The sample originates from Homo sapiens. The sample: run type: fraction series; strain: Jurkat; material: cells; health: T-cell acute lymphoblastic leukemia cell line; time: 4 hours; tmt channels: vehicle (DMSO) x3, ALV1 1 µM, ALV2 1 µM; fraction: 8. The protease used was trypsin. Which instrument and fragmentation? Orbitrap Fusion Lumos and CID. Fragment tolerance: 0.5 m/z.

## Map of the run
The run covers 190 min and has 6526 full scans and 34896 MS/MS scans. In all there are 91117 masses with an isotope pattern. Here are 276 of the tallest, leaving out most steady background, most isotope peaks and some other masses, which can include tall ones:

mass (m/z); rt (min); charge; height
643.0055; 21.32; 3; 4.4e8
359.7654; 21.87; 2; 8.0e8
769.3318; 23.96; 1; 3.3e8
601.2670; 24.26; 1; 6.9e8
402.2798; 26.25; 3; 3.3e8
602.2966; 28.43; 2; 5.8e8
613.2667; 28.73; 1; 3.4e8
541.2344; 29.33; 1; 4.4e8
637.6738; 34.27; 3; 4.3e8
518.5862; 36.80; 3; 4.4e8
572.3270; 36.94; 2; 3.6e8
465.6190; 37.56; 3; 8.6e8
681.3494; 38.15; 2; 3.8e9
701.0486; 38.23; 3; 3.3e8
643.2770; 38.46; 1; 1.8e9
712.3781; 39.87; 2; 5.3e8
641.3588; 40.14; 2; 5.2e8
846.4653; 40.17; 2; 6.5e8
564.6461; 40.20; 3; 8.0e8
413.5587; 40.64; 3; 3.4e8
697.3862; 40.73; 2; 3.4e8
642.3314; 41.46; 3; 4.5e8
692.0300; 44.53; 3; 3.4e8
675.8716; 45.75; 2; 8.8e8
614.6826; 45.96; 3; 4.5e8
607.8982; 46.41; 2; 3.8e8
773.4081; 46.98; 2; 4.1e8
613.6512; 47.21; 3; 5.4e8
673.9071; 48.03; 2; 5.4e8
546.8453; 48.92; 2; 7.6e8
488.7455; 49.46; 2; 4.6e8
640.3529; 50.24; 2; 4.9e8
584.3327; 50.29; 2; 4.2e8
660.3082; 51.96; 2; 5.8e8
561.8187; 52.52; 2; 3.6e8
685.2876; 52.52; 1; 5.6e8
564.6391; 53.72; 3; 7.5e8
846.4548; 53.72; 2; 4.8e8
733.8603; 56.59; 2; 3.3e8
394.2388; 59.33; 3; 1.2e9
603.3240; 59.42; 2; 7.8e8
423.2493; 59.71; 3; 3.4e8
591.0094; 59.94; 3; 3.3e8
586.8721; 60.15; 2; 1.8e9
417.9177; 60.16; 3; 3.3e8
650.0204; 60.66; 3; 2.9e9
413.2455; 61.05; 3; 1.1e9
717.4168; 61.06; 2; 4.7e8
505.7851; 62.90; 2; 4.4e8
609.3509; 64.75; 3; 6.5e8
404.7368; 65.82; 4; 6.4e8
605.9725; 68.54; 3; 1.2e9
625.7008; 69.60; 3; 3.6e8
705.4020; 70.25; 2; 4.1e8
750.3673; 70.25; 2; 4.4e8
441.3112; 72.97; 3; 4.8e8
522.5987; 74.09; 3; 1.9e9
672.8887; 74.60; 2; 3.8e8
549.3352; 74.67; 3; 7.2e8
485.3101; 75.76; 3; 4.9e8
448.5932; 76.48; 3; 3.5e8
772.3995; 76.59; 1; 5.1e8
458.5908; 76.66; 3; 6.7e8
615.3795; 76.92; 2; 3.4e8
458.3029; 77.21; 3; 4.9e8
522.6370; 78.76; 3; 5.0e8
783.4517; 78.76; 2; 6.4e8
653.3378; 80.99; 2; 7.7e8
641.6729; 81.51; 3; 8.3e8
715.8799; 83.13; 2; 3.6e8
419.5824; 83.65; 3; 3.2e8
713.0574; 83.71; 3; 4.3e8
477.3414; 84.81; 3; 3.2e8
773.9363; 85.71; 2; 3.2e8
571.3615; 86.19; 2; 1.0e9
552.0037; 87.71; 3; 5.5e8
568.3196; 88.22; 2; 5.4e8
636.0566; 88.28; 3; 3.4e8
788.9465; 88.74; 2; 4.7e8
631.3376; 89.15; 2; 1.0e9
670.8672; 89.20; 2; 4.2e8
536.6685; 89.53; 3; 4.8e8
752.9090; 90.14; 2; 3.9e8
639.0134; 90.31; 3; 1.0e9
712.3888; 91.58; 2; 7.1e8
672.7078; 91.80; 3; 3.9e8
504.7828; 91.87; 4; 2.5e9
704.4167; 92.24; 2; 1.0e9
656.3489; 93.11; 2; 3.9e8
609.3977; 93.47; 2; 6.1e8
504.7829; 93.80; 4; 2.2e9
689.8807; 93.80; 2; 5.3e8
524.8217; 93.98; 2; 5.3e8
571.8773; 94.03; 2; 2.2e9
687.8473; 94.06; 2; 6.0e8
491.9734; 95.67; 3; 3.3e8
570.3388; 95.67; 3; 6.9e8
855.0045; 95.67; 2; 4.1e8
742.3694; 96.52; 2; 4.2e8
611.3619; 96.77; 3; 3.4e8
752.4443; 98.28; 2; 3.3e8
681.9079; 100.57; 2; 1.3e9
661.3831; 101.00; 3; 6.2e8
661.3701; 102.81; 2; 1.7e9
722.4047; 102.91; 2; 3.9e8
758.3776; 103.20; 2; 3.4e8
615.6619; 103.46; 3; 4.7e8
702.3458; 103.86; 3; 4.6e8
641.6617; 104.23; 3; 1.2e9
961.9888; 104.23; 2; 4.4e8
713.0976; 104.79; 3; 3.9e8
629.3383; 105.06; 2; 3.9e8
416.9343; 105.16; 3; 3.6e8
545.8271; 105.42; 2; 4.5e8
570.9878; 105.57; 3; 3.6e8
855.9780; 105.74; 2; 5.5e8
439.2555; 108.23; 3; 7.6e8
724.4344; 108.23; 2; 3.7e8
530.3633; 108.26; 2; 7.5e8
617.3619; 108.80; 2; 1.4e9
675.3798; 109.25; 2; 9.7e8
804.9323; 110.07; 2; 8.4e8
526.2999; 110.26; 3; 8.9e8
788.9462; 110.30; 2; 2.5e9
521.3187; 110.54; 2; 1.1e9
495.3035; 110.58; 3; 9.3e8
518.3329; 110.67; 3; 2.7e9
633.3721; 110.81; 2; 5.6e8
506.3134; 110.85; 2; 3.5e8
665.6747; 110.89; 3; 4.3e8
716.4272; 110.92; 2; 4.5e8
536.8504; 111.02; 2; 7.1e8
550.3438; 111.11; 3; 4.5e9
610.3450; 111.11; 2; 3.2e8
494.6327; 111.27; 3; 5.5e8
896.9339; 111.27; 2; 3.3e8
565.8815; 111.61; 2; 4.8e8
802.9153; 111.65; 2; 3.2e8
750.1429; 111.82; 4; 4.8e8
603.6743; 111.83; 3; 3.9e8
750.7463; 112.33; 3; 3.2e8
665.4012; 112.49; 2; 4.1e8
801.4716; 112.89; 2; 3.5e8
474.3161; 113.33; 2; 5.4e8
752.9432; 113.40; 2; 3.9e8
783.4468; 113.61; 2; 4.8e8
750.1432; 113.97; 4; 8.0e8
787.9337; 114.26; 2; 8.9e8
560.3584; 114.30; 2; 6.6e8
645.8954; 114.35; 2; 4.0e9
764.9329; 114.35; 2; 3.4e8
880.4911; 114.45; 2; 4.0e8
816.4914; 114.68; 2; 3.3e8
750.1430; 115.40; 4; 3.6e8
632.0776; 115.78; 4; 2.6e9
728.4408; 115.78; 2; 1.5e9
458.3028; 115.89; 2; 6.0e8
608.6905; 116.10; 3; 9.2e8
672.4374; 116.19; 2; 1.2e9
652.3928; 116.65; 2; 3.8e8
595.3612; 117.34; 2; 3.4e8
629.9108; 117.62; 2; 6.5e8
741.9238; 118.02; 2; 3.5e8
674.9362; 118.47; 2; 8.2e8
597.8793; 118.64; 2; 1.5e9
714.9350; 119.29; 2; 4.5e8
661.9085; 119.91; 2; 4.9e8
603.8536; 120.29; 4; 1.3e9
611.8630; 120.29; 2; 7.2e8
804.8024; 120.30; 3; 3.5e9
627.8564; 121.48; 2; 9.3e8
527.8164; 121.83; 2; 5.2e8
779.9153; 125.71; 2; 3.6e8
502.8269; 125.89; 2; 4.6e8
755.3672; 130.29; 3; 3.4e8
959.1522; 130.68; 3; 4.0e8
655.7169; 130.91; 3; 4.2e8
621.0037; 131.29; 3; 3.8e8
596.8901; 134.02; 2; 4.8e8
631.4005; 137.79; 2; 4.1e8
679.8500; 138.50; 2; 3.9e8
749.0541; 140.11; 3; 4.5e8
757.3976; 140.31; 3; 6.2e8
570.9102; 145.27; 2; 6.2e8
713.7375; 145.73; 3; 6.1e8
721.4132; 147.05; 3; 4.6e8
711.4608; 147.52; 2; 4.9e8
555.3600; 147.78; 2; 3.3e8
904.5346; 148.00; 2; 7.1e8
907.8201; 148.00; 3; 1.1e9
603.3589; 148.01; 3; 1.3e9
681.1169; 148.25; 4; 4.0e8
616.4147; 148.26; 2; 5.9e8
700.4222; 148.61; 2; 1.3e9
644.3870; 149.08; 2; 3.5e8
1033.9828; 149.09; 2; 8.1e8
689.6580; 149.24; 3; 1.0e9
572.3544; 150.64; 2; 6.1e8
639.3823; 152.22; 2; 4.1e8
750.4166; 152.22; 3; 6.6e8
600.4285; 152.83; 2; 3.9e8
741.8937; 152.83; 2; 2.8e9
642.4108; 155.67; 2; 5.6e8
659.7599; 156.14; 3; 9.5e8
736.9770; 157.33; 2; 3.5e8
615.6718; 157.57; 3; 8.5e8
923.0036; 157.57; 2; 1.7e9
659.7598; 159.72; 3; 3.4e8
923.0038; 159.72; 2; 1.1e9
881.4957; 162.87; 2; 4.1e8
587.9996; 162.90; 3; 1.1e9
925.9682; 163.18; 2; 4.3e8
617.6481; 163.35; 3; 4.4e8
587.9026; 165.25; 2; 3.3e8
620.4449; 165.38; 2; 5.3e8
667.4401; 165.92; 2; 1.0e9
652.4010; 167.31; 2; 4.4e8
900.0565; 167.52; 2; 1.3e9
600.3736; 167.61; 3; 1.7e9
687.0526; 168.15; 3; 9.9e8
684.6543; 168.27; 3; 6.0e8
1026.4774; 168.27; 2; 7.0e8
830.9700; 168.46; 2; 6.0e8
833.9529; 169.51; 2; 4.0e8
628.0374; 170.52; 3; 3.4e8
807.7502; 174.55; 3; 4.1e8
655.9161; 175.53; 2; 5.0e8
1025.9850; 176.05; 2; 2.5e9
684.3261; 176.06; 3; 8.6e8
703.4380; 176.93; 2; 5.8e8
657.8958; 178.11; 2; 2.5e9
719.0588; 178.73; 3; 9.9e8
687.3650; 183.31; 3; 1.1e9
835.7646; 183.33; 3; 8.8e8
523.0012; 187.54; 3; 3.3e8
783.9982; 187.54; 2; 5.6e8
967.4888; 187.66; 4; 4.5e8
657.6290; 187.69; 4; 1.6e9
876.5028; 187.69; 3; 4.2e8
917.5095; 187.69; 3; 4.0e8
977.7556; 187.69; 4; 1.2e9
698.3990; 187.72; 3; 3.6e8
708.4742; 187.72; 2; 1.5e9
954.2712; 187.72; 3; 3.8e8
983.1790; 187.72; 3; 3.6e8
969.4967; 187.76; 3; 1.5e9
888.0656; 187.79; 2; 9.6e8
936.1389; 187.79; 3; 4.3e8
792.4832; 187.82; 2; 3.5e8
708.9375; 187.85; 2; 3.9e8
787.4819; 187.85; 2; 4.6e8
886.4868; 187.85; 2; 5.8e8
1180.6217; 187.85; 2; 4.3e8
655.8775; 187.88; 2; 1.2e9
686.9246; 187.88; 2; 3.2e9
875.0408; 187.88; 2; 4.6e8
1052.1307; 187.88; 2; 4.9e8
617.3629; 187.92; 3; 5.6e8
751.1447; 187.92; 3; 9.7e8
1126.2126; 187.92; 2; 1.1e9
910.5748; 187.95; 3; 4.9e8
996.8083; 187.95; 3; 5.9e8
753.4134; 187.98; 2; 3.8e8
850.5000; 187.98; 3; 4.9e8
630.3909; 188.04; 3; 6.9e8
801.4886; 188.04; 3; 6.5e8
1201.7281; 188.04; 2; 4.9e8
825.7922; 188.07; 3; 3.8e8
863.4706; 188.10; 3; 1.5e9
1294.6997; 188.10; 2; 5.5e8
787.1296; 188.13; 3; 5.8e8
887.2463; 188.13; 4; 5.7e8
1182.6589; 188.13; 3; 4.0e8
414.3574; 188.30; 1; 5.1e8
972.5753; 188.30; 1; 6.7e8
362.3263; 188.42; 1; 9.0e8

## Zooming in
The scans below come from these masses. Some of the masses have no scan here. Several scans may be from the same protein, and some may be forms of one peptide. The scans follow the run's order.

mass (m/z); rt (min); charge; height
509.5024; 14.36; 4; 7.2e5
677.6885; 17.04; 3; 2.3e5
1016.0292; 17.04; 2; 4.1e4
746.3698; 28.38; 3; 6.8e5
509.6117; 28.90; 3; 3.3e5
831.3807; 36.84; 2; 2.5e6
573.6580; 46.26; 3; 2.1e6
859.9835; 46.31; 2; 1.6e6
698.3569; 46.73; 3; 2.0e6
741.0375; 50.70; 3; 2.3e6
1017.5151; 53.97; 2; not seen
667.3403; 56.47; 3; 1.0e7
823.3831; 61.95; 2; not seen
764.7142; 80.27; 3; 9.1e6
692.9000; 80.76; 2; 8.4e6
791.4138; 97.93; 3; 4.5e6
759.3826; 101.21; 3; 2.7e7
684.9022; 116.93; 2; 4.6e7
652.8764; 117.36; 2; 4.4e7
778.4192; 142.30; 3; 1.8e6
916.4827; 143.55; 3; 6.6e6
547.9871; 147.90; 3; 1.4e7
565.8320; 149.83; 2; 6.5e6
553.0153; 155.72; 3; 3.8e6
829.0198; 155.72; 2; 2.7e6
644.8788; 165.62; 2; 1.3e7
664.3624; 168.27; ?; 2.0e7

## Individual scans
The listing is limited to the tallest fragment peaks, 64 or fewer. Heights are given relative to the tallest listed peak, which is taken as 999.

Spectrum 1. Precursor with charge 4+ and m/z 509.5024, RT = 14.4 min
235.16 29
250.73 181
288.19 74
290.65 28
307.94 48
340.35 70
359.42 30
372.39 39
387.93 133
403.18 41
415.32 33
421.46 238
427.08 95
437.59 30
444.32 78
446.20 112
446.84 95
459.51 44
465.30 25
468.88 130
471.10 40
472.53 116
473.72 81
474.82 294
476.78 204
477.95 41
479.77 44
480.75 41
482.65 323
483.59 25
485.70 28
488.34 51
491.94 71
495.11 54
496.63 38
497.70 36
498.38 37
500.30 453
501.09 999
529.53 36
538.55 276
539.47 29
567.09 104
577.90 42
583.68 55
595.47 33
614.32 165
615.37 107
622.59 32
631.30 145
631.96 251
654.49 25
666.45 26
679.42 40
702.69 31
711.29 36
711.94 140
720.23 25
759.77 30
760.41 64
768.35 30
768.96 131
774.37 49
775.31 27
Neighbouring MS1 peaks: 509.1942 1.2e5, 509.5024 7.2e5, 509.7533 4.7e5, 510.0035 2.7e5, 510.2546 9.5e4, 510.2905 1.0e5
Possible identities: {"HPSK(+229.16)PDPSGEC(+57.02)NPDLR": 0.99}
From: Histone-binding protein RBBP4 (RBBP4, Q09028)
Marked peaks: 288.19 y2+ | 403.18 y3+ | 500.30 y4+ | 250.73 y4++ | 614.32 y5+ | 774.37 y6+ | 387.93 y6++ | 235.16 b2+ | 679.42 b4+ | 446.20 b6++ | 538.55 b8++ | 567.09 b9++ | 631.30 b10++ | 421.46 b10+++ | 474.82 b11+++ | 775.31 y6+ M+1

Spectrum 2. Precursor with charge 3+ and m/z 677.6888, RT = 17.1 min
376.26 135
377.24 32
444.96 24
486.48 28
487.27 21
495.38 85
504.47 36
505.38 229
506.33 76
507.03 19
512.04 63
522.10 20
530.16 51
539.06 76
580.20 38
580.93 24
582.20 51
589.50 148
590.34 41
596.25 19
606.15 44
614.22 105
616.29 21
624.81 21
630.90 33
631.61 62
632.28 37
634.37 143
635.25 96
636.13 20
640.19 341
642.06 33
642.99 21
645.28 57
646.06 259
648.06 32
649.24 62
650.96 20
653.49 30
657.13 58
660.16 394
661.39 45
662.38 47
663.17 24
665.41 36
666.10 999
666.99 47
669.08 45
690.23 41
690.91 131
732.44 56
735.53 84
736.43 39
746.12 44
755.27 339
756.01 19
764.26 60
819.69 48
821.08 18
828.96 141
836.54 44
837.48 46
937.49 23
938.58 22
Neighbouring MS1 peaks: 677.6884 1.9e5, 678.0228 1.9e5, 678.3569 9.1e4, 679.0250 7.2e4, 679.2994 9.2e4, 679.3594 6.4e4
Possible identities: {"(+229.16)-TSTAAASSTSTTTEEK(+229.16)": 0.90}
From: Transmembrane protein 131-like (TMEM131L, A2VDJ0)
Marked peaks: 376.26 y1+ | 505.38 y2+ | 634.37 y3+ | 735.53 y4+ | 836.54 y5+ | 937.49 y6+ | 732.44 b6+ | 495.38 b9-H2O++ | 589.50 b11-H2O++ | 640.19 b12-H2O++ | 377.24 y1+ M+1 | 506.33 y2+ M+1 | 736.43 y4+ M+1

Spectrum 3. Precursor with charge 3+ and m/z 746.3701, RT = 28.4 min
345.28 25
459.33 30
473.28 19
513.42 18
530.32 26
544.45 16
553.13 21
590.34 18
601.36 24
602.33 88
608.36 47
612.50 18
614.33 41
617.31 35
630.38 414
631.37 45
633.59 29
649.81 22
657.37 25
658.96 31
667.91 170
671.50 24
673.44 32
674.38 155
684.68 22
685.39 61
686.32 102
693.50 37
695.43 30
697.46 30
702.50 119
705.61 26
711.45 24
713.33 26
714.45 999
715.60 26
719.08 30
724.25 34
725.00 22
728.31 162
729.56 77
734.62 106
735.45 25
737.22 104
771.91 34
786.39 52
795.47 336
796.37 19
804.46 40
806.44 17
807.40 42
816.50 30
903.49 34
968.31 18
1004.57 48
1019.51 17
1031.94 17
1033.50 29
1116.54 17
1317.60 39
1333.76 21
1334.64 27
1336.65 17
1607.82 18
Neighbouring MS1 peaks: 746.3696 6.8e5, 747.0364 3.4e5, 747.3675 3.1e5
Possible identities: {"(+229.16)-QALEEGM(+15.99)TQTSSVPQETR": 0.90}
From: Histone-lysine N-methyltransferase SETD5 (SETD5, Q9C0A6)
Marked peaks: 630.38 y5+ | 729.56 y6+ | 816.50 y7+ | 903.49 y8+ | 671.50 b4+ | 1334.64 b10+ | 667.91 b10++ | 1607.82 b13+ | 804.46 b13++ | 658.96 b10-H2O++ | 702.50 b11-H2O++ | 795.47 b13-H2O++ | 631.37 y5+ M+1

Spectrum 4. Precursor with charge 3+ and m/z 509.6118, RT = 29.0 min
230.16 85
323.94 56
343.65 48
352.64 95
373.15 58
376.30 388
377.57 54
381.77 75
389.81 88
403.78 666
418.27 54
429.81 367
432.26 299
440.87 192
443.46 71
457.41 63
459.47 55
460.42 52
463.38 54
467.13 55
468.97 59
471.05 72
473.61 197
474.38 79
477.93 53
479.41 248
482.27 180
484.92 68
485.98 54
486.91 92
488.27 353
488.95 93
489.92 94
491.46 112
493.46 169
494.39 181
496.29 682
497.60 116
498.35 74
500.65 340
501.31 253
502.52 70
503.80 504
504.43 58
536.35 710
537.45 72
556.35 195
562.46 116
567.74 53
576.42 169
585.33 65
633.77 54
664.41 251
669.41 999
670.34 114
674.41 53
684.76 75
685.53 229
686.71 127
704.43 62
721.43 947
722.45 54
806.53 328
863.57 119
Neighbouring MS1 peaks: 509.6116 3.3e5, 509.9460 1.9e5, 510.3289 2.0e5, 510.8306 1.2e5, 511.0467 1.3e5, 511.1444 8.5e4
Possible identities: {"(+229.16)-YYIHGQC(+57.02)K(+229.16)": 0.99}
From: E3 ubiquitin-protein ligase makorin-3 (MKRN3, Q13064)
Marked peaks: 376.30 y1+ | 536.35 y2+ | 664.41 y3+ | 721.43 y4+ | 429.81 y5++ | 556.35 b2+ | 669.41 b3+ | 806.53 b4+ | 403.78 b4++ | 863.57 b5+ | 432.26 b5++ | 496.29 b6++ | 576.42 b7++ | 704.43 y4-NH3+ | 503.80 precursor-H2O+++ | 537.45 y2+ M+1 | 670.34 b3+ M+1 | 722.45 y4+ M+1

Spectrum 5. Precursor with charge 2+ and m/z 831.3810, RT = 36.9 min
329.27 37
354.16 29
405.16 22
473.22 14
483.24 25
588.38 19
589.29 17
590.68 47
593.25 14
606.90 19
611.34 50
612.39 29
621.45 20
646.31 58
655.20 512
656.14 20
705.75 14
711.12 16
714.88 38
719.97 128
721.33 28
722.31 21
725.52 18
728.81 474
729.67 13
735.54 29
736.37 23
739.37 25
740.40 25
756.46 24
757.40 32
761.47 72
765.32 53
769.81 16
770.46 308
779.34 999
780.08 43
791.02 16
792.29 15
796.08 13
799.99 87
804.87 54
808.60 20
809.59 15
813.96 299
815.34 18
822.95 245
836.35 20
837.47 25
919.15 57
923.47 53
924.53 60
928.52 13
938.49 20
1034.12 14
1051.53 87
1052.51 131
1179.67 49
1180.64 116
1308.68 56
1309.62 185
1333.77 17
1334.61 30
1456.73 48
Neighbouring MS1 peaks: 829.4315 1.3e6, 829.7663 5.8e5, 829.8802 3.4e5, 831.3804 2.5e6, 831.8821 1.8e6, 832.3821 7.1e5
Possible identities: {"(+229.16)-VGSDM(+15.99)TSQQEFTS": 0.90}
From: Peroxisomal biogenesis factor 19 (PEX19, P40855)
Marked peaks: 354.16 y3+ | 483.24 y4+ | 611.34 y5+ | 739.37 y6+ | 329.27 b1+ | 588.38 b4+ | 735.54 b5+ | 923.47 b7+ | 1051.53 b8+ | 1179.67 b9+ | 1308.68 b10+ | 721.33 y6-H2O+

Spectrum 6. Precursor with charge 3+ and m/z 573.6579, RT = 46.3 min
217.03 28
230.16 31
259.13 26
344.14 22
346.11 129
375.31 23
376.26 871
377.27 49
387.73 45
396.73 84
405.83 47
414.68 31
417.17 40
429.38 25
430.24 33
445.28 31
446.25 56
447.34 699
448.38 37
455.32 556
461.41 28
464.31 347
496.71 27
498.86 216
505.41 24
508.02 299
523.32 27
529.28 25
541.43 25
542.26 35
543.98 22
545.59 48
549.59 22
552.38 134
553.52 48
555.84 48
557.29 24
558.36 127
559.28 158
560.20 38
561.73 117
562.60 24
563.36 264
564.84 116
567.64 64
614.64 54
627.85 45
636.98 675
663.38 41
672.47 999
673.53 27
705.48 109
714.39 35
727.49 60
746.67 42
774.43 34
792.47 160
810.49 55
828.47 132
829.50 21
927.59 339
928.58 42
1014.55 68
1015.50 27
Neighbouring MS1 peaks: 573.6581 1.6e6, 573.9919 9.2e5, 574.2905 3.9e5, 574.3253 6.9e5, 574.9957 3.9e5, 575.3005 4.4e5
Possible identities: {"(+229.16)-TVEPATVSEEAK(+229.16)": 0.99}
From: Msx2-interacting protein (SPEN, Q96T58)
Marked peaks: 376.26 y1+ | 447.34 y2+ | 705.48 y4+ | 792.47 y5+ | 396.73 y5++ | 446.25 y6++ | 559.28 b3+ | 727.49 b5+ | 828.47 b6+ | 927.59 b7+ | 464.31 b7++ | 1014.55 b8+ | 508.02 b8++ | 636.98 b10++ | 672.47 b11++ | 429.38 y2-H2O+ | 558.36 y3-H2O+ | 774.43 y5-H2O+ | 541.43 b3-H2O+ | 810.49 b6-H2O+ | 455.32 b7-H2O++ | 498.86 b8-H2O++ | 563.36 b9-H2O++ | 377.27 y1+ M+1 | 448.38 y2+ M+1 | 560.20 b3+ M+1 | 829.50 b6+ M+1 | 928.58 b7+ M+1 | 1015.50 b8+ M+1

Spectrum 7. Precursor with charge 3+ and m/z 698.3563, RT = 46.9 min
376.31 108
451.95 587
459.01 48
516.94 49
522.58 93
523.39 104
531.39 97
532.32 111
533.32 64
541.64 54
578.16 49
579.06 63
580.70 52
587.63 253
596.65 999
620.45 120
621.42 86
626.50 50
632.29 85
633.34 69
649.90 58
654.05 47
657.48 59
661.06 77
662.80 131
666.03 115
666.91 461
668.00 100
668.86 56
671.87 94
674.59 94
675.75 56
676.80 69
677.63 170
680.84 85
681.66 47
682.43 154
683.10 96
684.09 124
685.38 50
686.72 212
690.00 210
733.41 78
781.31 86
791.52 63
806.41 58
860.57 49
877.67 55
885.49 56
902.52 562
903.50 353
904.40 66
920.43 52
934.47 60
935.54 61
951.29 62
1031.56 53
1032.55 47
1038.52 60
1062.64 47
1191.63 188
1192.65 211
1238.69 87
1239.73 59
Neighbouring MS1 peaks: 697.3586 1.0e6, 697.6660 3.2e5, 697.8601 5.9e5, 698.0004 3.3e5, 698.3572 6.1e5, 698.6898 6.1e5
Possible identities: {"(+229.16)-GIMTTGSGQEPGQSGTSLR": 0.99}
From: Protein mono-ADP-ribosyltransferase PARP10 (PARP10, Q53GL7)
Marked peaks: 620.45 y6+ | 902.52 y9+ | 451.95 y9++ | 1031.56 y10+ | 680.84 y14++ | 531.39 b3+ | 632.29 b4+ | 733.41 b5+ | 877.67 b7+ | 934.47 b8+ | 1062.64 b9+ | 1191.63 b10+ | 596.65 b10++ | 781.31 b14++ | 671.87 y14-H2O++ | 587.63 b10-H2O++

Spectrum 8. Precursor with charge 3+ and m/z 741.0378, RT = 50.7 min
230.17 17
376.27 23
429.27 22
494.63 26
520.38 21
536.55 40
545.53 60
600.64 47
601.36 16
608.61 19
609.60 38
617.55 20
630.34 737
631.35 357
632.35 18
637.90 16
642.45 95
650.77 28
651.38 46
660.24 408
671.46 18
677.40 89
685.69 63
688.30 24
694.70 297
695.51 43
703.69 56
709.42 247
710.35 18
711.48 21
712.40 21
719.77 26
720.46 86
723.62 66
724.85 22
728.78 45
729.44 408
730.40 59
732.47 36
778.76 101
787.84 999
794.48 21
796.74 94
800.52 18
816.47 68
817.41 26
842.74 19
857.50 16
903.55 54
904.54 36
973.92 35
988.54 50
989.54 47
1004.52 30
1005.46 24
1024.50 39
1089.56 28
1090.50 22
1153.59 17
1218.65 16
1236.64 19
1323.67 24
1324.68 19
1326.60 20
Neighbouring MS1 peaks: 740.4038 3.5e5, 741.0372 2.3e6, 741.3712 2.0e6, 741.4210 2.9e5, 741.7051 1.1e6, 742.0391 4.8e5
Against scan 3, this peptide measures about 16.00 Da lighter. Shared peaks include scan 3's b4+, y5+, y6+, y7+ and y8+. Shifted by that mass, divided by the ion's charge: that scan's b10++ to 660.24, b13++ to 796.74.
Possible identities: {"(+229.16)-QALEEGMTQTSSVPQETR": 0.99}
From: Histone-lysine N-methyltransferase SETD5 (SETD5, Q9C0A6)
Marked peaks: 630.34 y5+ | 729.44 y6+ | 816.47 y7+ | 903.55 y8+ | 1004.52 y9+ | 429.27 b2+ | 671.46 b4+ | 800.52 b5+ | 857.50 b6+ | 988.54 b7+ | 1089.56 b8+ | 660.24 b10++ | 796.74 b13++ | 712.40 y6-NH3+ | 694.70 b11-H2O++ | 787.84 b13-H2O++ | 631.35 y5+ M+1 | 730.40 y6+ M+1 | 817.41 y7+ M+1 | 904.54 y8+ M+1 | 1005.46 y9+ M+1 | 1090.50 b8+ M+1

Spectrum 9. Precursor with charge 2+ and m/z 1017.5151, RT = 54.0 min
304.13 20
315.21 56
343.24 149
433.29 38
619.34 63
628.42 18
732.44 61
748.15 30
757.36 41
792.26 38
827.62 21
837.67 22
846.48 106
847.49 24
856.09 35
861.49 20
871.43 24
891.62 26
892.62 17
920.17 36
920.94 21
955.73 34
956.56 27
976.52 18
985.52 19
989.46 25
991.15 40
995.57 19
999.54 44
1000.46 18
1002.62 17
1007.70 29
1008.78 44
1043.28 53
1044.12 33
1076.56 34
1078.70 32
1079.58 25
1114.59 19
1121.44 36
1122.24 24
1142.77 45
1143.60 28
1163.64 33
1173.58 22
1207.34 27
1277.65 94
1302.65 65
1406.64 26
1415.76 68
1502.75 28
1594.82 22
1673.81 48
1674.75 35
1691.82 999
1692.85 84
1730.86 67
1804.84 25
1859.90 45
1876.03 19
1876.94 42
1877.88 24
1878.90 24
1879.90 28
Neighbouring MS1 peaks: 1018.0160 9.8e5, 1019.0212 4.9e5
Possible identities: {"(+229.16)-IPSTENSSQEISVEER": 0.99}
From: Msx2-interacting protein (SPEN, Q96T58)
Marked peaks: 304.13 y2+ | 433.29 y3+ | 619.34 y5+ | 732.44 y6+ | 861.49 y7+ | 989.46 y8+ | 1076.56 y9+ | 1163.64 y10+ | 1277.65 y11+ | 1406.64 y12+ | 1594.82 y14+ | 1691.82 y15+ | 846.48 y15++ | 343.24 b1+ | 628.42 b4+ | 757.36 b5+ | 871.43 b6+ | 1173.58 b9+ | 1302.65 b10+ | 1415.76 b11+ | 1502.75 b12+ | 1730.86 b14+ | 1859.90 b15+ | 1673.81 y15-H2O+ | 315.21 a1+ | 1692.85 y15+ M+1

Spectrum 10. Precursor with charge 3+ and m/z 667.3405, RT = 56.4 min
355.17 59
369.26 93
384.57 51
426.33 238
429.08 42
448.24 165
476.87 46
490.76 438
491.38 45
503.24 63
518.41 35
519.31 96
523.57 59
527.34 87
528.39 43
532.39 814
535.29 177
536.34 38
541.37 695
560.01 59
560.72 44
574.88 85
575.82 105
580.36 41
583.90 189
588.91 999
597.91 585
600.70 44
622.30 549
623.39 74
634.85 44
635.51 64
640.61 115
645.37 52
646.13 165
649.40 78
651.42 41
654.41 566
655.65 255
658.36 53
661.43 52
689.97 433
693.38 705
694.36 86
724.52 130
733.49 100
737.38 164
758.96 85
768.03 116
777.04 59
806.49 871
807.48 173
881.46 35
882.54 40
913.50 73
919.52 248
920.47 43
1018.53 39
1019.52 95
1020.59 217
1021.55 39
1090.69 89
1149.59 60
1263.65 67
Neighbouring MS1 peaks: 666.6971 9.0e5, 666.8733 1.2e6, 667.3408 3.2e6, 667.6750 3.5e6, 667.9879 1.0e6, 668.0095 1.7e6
Possible identities: {"(+229.16)-WSPHNETILASSGTDR": 0.99}
From: Histone-binding protein RBBP4 (RBBP4, Q09028) (or a close relative)
Marked peaks: 448.24 y4+ | 535.29 y5+ | 622.30 y6+ | 693.38 y7+ | 806.49 y8+ | 919.52 y9+ | 1020.59 y10+ | 1149.59 y11+ | 1263.65 y12+ | 503.24 b2+ | 737.38 b4+ | 369.26 b4++ | 426.33 b5++ | 490.76 b6++ | 541.37 b7++ | 597.91 b8++ | 654.41 b9++ | 689.97 b10++ | 733.49 b11++ | 777.04 b12++ | 913.50 b15++ | 588.91 b8-H2O++ | 645.37 b9-H2O++ | 724.52 b11-H2O++ | 768.03 b12-H2O++ | 536.34 y5+ M+1 | 694.36 y7+ M+1 | 807.48 y8+ M+1 | 920.47 y9+ M+1 | 1021.55 y10+ M+1

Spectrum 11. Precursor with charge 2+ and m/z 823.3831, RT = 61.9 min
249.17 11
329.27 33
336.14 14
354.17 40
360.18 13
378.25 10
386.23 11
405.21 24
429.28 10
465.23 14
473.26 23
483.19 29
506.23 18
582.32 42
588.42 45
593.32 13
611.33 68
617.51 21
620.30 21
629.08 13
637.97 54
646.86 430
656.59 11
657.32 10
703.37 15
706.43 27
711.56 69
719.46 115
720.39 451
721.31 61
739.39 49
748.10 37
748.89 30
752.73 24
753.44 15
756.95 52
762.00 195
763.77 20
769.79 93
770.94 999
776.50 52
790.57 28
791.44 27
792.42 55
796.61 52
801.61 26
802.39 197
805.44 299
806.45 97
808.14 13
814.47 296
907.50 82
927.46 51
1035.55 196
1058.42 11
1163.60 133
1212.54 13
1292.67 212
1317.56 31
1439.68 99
Compared with scan 5, the neutral mass is about 16.00 Da lighter. Shared peaks include scan 5's b1+, b4+, y3+, y4+, y5+ and y6+. Moved by the same mass: scan 5's b5+ to 719.46, b7+ to 907.50, b8+ to 1035.55, b9+ to 1163.60, b10+ to 1292.67.
Possible identities: {"(+229.16)-VGSDMTSQQEFTS": 0.99}
From: Peroxisomal biogenesis factor 19 (PEX19, P40855)
Marked peaks: 354.17 y3+ | 483.19 y4+ | 611.33 y5+ | 739.39 y6+ | 927.46 y8+ | 1317.56 y12+ | 329.27 b1+ | 473.26 b3+ | 588.42 b4+ | 719.46 b5+ | 907.50 b7+ | 1035.55 b8+ | 1163.60 b9+ | 1292.67 b10+ | 1439.68 b11+ | 802.39 b6-H2O+ | 792.42 a6+ | 814.47 precursor-H2O++

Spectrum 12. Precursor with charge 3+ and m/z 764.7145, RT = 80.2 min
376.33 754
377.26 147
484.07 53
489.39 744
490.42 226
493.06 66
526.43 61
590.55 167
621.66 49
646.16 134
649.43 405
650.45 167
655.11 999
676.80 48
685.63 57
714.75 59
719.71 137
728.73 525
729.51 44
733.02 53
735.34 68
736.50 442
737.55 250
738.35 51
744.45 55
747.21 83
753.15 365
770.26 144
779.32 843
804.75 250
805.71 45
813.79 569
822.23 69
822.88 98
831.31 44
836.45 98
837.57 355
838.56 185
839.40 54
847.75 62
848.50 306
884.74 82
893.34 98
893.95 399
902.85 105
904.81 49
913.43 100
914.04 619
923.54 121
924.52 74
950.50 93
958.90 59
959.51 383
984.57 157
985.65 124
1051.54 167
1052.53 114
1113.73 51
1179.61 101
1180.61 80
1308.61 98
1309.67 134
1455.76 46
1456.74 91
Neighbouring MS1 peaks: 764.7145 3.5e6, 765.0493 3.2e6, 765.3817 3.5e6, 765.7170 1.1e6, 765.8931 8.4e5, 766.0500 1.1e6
Against scan 5, the neutral mass is about 630.37 Da heavier. The peaks in common include scan 5's b5+, b7+, b8+, b9+ and b10+. Moved by the same mass: that scan's y3+ to 984.57 (y6+ here), y4+ to 1113.73 (y7+ here).
Possible identities: {"(+229.16)-VGSDM(+15.99)TSQQEFTSC(+57.02)LK(+229.16)": 0.99}
From: Peroxisomal biogenesis factor 19 (PEX19, P40855)
Marked peaks: 376.33 y1+ | 489.39 y2+ | 649.43 y3+ | 736.50 y4+ | 837.57 y5+ | 984.57 y6+ | 493.06 y6++ | 1113.73 y7+ | 621.66 y8++ | 685.63 y9++ | 1456.74 y10+ | 735.34 b5+ | 836.45 b6+ | 923.54 b7+ | 1051.54 b8+ | 526.43 b8++ | 1179.61 b9+ | 590.55 b9++ | 1308.61 b10+ | 655.11 b10++ | 1455.76 b11+ | 902.85 b14++ | 958.90 b15++ | 893.34 b14-H2O++ | 728.73 b11++ or y10++ | 779.32 y11++ or b12++ | 377.26 y1+ M+1 | 490.42 y2+ M+1 | 650.45 y3+ M+1 | 737.55 y4+ M+1 | 838.56 y5+ M+1 | 924.52 b7+ M+1 | 985.65 y6+ M+1 | 1052.53 b8+ M+1 | 1180.61 b9+ M+1

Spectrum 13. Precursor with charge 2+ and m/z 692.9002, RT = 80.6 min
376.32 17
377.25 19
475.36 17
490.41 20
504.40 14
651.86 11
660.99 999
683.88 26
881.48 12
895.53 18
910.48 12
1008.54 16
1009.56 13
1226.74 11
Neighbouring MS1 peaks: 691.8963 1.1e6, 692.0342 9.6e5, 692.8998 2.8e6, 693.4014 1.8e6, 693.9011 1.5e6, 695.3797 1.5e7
Possible identities: {"(+229.16)-FLGSM(+15.99)EVK(+229.16)": 0.90}
From: DCC-interacting protein 13-alpha (APPL1, Q9UKG1)
Marked peaks: 376.32 y1+ | 475.36 y2+ | 377.25 b1+ | 490.41 b2+ | 910.48 b6+ | 1009.56 b7+ | 683.88 precursor-H2O++

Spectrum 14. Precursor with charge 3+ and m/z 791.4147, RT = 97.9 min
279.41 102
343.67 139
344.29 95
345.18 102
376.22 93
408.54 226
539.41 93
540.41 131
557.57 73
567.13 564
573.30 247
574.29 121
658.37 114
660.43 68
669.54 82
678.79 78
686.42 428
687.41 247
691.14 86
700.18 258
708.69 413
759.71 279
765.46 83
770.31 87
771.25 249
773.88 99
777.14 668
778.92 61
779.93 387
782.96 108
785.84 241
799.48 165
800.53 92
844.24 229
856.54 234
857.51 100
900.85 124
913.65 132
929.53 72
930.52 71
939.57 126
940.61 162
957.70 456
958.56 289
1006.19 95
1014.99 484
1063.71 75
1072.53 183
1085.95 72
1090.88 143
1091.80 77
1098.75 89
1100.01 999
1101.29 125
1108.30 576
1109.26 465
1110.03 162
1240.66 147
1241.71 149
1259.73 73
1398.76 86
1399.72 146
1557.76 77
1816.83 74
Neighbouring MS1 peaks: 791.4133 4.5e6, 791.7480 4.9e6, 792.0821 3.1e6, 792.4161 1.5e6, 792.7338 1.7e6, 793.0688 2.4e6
Possible identities: {"(+229.16)-DNNLLGTPGESTEEELLRR": 0.99}
From: E3 ubiquitin-protein ligase RLIM (RLIM, Q9NVW2)
Marked peaks: 557.57 y4+ | 279.41 y4++ | 408.54 y6++ | 567.13 y9++ | 708.69 y12++ | 900.85 y16++ | 957.70 y17++ | 1014.99 y18++ | 345.18 b1+ | 573.30 b3+ | 799.48 b5+ | 856.54 b6+ | 1240.66 b10+ | 1557.76 b13+ | 1100.01 b18++ | 539.41 y4-H2O+ | 540.41 y4-NH3+ | 1398.76 y12-NH3+ | 939.57 b7-H2O+ | 940.61 b7-NH3+ | 658.37 a4+ | 929.53 a7+ | 343.67 y5++ or b4++ | 686.42 y5+ or b4+ | 844.24 y15++ or b14++ | 785.84 precursor-H2O+++ | 574.29 b3+ M+1 | 800.53 b5+ M+1 | 857.51 b6+ M+1

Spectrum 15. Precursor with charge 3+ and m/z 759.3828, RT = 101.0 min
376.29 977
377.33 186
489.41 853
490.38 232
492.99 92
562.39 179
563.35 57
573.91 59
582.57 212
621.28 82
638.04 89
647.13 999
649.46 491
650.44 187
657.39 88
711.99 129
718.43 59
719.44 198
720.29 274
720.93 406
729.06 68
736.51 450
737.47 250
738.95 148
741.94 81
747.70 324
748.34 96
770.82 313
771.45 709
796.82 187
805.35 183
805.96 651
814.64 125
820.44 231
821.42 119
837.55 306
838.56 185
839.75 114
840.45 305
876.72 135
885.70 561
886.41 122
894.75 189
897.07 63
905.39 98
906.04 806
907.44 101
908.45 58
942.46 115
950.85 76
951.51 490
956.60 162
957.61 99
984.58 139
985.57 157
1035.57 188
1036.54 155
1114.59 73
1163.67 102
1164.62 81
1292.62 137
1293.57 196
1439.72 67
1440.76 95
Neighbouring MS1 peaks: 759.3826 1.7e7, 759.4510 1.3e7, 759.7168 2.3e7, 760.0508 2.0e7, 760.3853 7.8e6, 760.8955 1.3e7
Against scan 12, the neutral mass is about 16.00 Da lighter. Recurring here: scan 12's y1+, y2+, y3+, y4+, y5+, y6+, y6++ and y8++. Shifted by that mass: scan 12's b5+ to 719.44, b6+ to 820.44, b7+ to 907.44, b8+ to 1035.57, b9+ to 1163.67.
Possible identities: {"(+229.16)-VGSDMTSQQEFTSC(+57.02)LK(+229.16)": 0.99}
From: Peroxisomal biogenesis factor 19 (PEX19, P40855)
Marked peaks: 376.29 y1+ | 489.41 y2+ | 649.46 y3+ | 736.51 y4+ | 837.55 y5+ | 984.58 y6+ | 492.99 y6++ | 621.28 y8++ | 729.06 y10++ | 719.44 b5+ | 820.44 b6+ | 907.44 b7+ | 1035.57 b8+ | 1163.67 b9+ | 582.57 b9++ | 1292.62 b10+ | 647.13 b10++ | 1439.72 b11+ | 770.82 b12++ | 814.64 b13++ | 894.75 b14++ | 950.85 b15++ | 718.43 y4-H2O+ | 638.04 b10-H2O++ | 885.70 b14-H2O++ | 377.33 y1+ M+1 | 490.38 y2+ M+1 | 650.44 y3+ M+1 | 737.47 y4+ M+1 | 821.42 b6+ M+1 | 838.56 y5+ M+1 | 908.45 b7+ M+1 | 1036.54 b8+ M+1 | 1164.62 b9+ M+1

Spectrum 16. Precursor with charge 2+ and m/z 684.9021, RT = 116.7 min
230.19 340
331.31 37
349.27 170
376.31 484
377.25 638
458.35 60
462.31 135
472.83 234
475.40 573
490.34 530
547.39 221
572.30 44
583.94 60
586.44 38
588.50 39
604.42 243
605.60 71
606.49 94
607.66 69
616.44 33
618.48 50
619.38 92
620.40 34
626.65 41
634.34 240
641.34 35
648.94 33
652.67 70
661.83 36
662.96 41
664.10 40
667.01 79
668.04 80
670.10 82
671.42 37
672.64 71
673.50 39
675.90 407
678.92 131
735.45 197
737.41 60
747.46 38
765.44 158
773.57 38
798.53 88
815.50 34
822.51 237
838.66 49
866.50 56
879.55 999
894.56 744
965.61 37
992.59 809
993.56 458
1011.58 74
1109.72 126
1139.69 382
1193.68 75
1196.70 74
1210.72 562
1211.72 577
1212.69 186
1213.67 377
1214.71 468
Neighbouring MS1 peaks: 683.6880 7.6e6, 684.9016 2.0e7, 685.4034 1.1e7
Against scan 13, the neutral mass is about 16.00 Da lighter. Shared peaks include that scan's b1+, b2+, y1+ and y2+. Shifted by that mass: that scan's b6+ to 894.56.
Possible identities: {"(+229.16)-FLGSMEVK(+229.16)": 0.99}
From: DCC-interacting protein 13-alpha (APPL1, Q9UKG1)
Marked peaks: 376.31 y1+ | 475.40 y2+ | 604.42 y3+ | 735.45 y4+ | 822.51 y5+ | 879.55 y6+ | 992.59 y7+ | 377.25 b1+ | 490.34 b2+ | 547.39 b3+ | 634.34 b4+ | 765.44 b5+ | 894.56 b6+ | 458.35 y2-NH3+ | 586.44 y3-H2O+ | 616.44 b4-H2O+ | 747.46 b5-H2O+ | 349.27 a1+ | 462.31 a2+ | 606.49 a4+ | 737.41 a5+ | 866.50 a6+ | 965.61 a7+ | 675.90 precursor-H2O++ | 605.60 y3+ M+1

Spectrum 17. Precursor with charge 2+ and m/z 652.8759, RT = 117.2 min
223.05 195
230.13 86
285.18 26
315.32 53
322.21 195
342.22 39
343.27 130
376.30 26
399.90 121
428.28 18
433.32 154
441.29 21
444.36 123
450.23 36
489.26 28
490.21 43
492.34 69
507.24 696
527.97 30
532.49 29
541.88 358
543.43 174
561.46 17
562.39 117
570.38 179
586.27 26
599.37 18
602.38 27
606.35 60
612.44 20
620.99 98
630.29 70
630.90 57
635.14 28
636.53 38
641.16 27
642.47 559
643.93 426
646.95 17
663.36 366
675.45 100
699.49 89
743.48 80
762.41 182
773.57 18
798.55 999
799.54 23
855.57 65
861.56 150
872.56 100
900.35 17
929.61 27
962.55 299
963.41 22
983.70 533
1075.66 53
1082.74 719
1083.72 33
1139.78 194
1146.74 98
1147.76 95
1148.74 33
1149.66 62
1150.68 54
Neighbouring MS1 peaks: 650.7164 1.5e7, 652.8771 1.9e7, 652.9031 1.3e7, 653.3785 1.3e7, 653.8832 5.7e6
Possible identities: {"(+229.16)-ITVVGVGQVGM(+15.99)": 0.99}
From: L-lactate dehydrogenase B chain (LDHB, P07195)
Marked peaks: 223.05 y2+ | 322.21 y3+ | 450.23 y4+ | 507.24 y5+ | 606.35 y6+ | 663.36 y7+ | 762.41 y8+ | 861.56 y9+ | 962.55 y10+ | 343.27 b1+ | 444.36 b2+ | 543.43 b3+ | 642.47 b4+ | 699.49 b5+ | 798.55 b6+ | 855.57 b7+ | 983.70 b8+ | 1082.74 b9+ | 1139.78 b10+ | 433.32 y4-NH3+ | 489.26 y5-H2O+ | 490.21 y5-NH3+ | 315.32 a1+ | 643.93 precursor-H2O++ | 799.54 b6+ M+1 | 963.41 y10+ M+1 | 1083.72 b9+ M+1

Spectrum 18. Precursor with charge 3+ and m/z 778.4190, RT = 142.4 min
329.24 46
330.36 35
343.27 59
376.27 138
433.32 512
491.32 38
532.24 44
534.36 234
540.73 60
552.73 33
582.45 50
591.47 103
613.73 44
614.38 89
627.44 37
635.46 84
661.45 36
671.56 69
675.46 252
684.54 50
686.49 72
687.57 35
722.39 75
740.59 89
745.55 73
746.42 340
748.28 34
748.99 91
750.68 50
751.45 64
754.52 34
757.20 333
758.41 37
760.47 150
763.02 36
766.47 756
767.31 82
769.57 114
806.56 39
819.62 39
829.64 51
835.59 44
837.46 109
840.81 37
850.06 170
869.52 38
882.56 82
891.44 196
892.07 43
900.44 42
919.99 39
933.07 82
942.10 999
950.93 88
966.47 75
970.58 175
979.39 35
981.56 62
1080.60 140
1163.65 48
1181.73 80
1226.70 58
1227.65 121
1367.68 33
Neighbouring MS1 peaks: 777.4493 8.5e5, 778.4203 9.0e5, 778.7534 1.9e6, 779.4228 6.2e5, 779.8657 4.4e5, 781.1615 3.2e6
Possible identities: {"(+229.16)-LPDGQLQVTWEDSTTGK(+229.16)": 0.99}
From: Thioredoxin reductase 2, mitochondrial (TXNRD2, Q9NNW7)
Marked peaks: 376.27 y1+ | 433.32 y2+ | 534.36 y3+ | 635.46 y4+ | 837.46 y6+ | 966.47 y7+ | 627.44 y9++ | 343.27 b1+ | 981.56 b7+ | 1080.60 b8+ | 540.73 b8++ | 1181.73 b9+ | 591.47 b9++ | 1367.68 b10+ | 684.54 b10++ | 748.99 b11++ | 806.56 b12++ | 850.06 b13++ | 900.44 b14++ | 950.93 b15++ | 835.59 b6-H2O+ | 1163.65 b9-H2O+ | 582.45 b9-H2O++ | 675.46 b10-H2O++ | 891.44 b14-H2O++ | 942.10 b15-H2O++ | 970.58 b16-H2O++

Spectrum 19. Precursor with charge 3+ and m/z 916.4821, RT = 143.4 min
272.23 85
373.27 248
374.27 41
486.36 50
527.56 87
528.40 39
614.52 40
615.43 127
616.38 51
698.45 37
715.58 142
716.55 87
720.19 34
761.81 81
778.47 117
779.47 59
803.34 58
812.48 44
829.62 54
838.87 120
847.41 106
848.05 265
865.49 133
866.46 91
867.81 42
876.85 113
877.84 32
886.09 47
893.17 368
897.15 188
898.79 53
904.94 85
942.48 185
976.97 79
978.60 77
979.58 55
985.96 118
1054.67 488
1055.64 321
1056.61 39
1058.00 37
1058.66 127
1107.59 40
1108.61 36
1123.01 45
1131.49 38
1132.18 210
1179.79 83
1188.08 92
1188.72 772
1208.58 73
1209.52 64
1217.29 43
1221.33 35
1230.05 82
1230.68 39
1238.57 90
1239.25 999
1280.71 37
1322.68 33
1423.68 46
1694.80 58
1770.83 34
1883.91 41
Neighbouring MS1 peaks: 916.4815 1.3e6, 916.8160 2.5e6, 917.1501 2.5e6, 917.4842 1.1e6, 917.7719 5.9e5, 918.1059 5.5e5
Possible identities: {"(+229.16)-ALLSTPNGAPEGTTTEISYEITPR": 0.99}
From: Bromodomain adjacent to zinc finger domain protein 2A (BAZ2A, Q9UIF9)
Marked peaks: 272.23 y2+ | 373.27 y3+ | 486.36 y4+ | 615.43 y5+ | 778.47 y6+ | 865.49 y7+ | 978.60 y8+ | 1107.59 y9+ | 1208.58 y10+ | 527.56 b3+ | 614.52 b4+ | 715.58 b5+ | 1054.67 b9+ | 1280.71 b11+ | 720.19 b13++ | 942.48 b17++ | 985.96 b18++ | 1188.08 b21++ | 1238.57 b22++ | 838.87 y15-NH3++ or y15-H2O++ | 847.41 y15++ or y7-H2O+ | 374.27 y3+ M+1 | 528.40 b3+ M+1 | 616.38 y5+ M+1 | 716.55 b5+ M+1 | 779.47 y6+ M+1 | 866.46 y7+ M+1 | 979.58 y8+ M+1 | 1055.64 b9+ M+1 | 1209.52 y10+ M+1

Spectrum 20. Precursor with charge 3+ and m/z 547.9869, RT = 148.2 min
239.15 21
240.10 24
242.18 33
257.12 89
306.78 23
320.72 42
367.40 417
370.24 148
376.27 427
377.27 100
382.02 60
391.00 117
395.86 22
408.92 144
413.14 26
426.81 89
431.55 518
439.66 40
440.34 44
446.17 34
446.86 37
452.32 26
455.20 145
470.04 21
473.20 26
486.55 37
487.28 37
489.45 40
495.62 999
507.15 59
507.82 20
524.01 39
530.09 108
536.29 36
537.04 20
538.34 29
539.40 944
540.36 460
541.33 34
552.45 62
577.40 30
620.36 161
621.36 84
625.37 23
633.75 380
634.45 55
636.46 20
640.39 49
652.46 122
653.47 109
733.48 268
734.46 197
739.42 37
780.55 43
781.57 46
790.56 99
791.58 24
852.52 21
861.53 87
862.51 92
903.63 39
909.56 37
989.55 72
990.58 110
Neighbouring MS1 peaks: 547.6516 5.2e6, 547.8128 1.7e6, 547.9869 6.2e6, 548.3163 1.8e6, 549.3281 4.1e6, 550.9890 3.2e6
Possible identities: {"(+229.16)-VC(+57.02)YSIGLIMK(+229.16)": 0.99}
From: F-box only protein 21 (FBXO21, O94952)
Marked peaks: 376.27 y1+ | 620.36 y3+ | 733.48 y4+ | 367.40 y4++ | 790.56 y5+ | 395.86 y5++ | 903.63 y6+ | 452.32 y6++ | 990.58 y7+ | 495.62 y7++ | 577.40 y8++ | 652.46 b3+ | 739.42 b4+ | 370.24 b4++ | 852.52 b5+ | 426.81 b5++ | 909.56 b6+ | 455.20 b6++ | 633.75 b9++ | 377.27 y1+ M+1 | 621.36 y3+ M+1 | 791.58 y5+ M+1

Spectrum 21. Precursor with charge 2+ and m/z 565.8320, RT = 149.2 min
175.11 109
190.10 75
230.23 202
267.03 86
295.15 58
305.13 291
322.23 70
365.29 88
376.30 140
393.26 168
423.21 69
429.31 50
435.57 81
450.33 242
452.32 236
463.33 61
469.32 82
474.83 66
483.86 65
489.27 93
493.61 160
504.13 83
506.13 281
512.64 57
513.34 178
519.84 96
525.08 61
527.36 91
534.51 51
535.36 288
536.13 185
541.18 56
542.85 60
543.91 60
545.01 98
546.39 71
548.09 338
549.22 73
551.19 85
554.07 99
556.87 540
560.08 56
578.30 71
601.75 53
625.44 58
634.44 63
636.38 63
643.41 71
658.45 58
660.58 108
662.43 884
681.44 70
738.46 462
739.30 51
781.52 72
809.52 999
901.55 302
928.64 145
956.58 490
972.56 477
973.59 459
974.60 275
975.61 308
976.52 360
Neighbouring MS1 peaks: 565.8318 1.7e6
Possible identities: {"(+229.16)-YGLVFFR": 0.95}
From: Msx2-interacting protein (SPEN, Q96T58)
Marked peaks: 175.11 y1+ | 322.23 y2+ | 469.32 y3+ | 681.44 y5+ | 738.46 y6+ | 393.26 b1+ | 450.33 b2+ | 662.43 b4+ | 809.52 b5+ | 956.58 b6+ | 305.13 y2-NH3+ | 452.32 y3-NH3+ | 546.39 b3-NH3+ | 365.29 a1+ | 535.36 a3+ | 634.44 a4+ | 781.52 a5+ | 556.87 precursor-H2O++ | 739.30 y6+ M+1

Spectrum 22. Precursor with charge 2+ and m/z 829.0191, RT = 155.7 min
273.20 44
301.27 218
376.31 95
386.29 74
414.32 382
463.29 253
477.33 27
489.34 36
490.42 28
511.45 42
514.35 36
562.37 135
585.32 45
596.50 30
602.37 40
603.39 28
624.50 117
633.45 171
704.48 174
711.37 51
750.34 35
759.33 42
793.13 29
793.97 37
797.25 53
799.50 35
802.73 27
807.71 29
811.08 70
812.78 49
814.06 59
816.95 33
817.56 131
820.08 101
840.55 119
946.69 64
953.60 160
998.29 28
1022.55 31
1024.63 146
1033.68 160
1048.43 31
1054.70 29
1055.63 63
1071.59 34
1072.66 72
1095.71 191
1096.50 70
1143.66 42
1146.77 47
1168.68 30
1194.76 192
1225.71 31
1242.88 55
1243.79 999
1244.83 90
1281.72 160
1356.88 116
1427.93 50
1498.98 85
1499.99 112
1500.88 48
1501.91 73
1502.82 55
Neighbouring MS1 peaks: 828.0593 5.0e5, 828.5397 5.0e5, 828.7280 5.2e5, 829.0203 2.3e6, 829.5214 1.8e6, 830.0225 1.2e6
Possible identities: {"(+229.16)-ALPISEIAAVSK(+229.16)": 0.99}
From: Trifunctional enzyme subunit alpha, mitochondrial (HADHA, P40939)
Marked peaks: 376.31 y1+ | 463.29 y2+ | 562.37 y3+ | 633.45 y4+ | 704.48 y5+ | 817.56 y6+ | 946.69 y7+ | 1033.68 y8+ | 1146.77 y9+ | 1243.79 y10+ | 1356.88 y11+ | 301.27 b1+ | 414.32 b2+ | 511.45 b3+ | 624.50 b4+ | 711.37 b5+ | 840.55 b6+ | 953.60 b7+ | 1024.63 b8+ | 1095.71 b9+ | 1194.76 b10+ | 1281.72 b11+ | 799.50 y6-H2O+ | 1225.71 y10-H2O+ | 273.20 a1+ | 386.29 a2+ | 596.50 a4+ | 820.08 precursor-H2O++ | 1244.83 y10+ M+1

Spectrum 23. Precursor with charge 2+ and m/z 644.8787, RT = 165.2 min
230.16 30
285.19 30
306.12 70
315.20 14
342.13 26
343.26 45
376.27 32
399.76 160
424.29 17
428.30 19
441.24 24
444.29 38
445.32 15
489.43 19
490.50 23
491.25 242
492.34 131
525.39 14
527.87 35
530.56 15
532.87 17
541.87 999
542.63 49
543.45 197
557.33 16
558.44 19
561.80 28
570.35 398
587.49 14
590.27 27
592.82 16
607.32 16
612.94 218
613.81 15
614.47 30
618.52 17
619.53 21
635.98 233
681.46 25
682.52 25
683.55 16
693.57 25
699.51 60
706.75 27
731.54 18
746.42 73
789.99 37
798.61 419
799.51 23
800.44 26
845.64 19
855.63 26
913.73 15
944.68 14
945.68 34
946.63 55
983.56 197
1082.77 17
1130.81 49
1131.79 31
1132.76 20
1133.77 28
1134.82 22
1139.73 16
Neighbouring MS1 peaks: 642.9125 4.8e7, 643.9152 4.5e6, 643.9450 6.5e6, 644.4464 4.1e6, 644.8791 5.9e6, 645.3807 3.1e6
Compared with scan 17, this peptide measures about 15.99 Da lighter. Shared peaks include scan 17's b1+, b2+, b3+, b5+, b6+, b7+, b8+ and b10+. Shifted by that mass: scan 17's y3+ to 306.12, y5+ to 491.25, y6+ to 590.27, y8+ to 746.42, y10+ to 946.63.
Possible identities: {"(+229.16)-ITVVGVGQVGM": 0.99}
From: L-lactate dehydrogenase B chain (LDHB, P07195)
Marked peaks: 306.12 y3+ | 491.25 y5+ | 590.27 y6+ | 746.42 y8+ | 946.63 y10+ | 343.26 b1+ | 444.29 b2+ | 543.45 b3+ | 699.51 b5+ | 798.61 b6+ | 855.63 b7+ | 983.56 b8+ | 1139.73 b10+ | 681.46 b5-H2O+ | 614.47 a4+ | 635.98 precursor-H2O++ | 445.32 b2+ M+1 | 799.51 b6+ M+1

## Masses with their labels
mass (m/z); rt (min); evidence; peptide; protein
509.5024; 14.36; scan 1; HPSK(+229.16)PDPSGEC(+57.02)NPDLR; RBBP4
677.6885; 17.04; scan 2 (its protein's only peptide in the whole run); (+229.16)-TSTAAASSTSTTTEEK(+229.16); TMEM131L (rests on one peptide)
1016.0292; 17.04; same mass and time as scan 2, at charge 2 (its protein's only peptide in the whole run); (+229.16)-TSTAAASSTSTTTEEK(+229.16); TMEM131L (rests on one peptide)
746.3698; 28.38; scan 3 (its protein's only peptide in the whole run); (+229.16)-QALEEGM(+15.99)TQTSSVPQETR; SETD5 (rests on one peptide)
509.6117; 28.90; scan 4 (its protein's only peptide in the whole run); (+229.16)-YYIHGQC(+57.02)K(+229.16); MKRN3 (rests on one peptide)
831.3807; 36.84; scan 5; (+229.16)-VGSDM(+15.99)TSQQEFTS; PEX19
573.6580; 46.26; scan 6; (+229.16)-TVEPATVSEEAK(+229.16); SPEN
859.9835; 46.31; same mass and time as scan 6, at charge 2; (+229.16)-TVEPATVSEEAK(+229.16); SPEN
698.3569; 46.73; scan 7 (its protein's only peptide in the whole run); (+229.16)-GIMTTGSGQEPGQSGTSLR; PARP10 (rests on one peptide)
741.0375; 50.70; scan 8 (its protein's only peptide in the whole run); (+229.16)-QALEEGMTQTSSVPQETR; SETD5 (rests on one peptide)
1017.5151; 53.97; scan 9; (+229.16)-IPSTENSSQEISVEER; SPEN
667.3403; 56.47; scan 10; (+229.16)-WSPHNETILASSGTDR; RBBP4 (or a close relative)
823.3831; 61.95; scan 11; (+229.16)-VGSDMTSQQEFTS; PEX19
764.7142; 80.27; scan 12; (+229.16)-VGSDM(+15.99)TSQQEFTSC(+57.02)LK(+229.16); PEX19
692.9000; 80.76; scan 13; (+229.16)-FLGSM(+15.99)EVK(+229.16); APPL1
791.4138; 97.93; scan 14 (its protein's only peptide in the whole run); (+229.16)-DNNLLGTPGESTEEELLRR; RLIM (rests on one peptide)
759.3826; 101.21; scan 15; (+229.16)-VGSDMTSQQEFTSC(+57.02)LK(+229.16); PEX19
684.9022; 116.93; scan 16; (+229.16)-FLGSMEVK(+229.16); APPL1
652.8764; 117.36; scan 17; (+229.16)-ITVVGVGQVGM(+15.99); LDHB
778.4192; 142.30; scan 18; (+229.16)-LPDGQLQVTWEDSTTGK(+229.16); TXNRD2
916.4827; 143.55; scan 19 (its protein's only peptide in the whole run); (+229.16)-ALLSTPNGAPEGTTTEISYEITPR; BAZ2A (rests on one peptide)
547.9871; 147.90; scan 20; (+229.16)-VC(+57.02)YSIGLIMK(+229.16); FBXO21
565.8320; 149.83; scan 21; (+229.16)-YGLVFFR; SPEN
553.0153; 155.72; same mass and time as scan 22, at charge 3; (+229.16)-ALPISEIAAVSK(+229.16); HADHA
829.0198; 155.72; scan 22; (+229.16)-ALPISEIAAVSK(+229.16); HADHA
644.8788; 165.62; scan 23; (+229.16)-ITVVGVGQVGM; LDHB
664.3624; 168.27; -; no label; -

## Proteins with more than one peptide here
- Scans 1 and 10: 2 peptides of Histone-binding protein RBBP4 (RBBP4, Q09028). These scans cover residues 157-172 and 325-340 of its 425 residues. 1 of the peptides could also come from a close relative.
- Scans 5, 11, 12 and 15: 2 peptides of Peroxisomal biogenesis factor 19 (PEX19, P40855). These scans cover residues 115-130 of its 299 residues.
- Scans 6, 9 and 21: 3 peptides of Msx2-interacting protein (SPEN, Q96T58). These scans cover residues 378-384, 1673-1684 and 2405-2420 of its 3664 residues.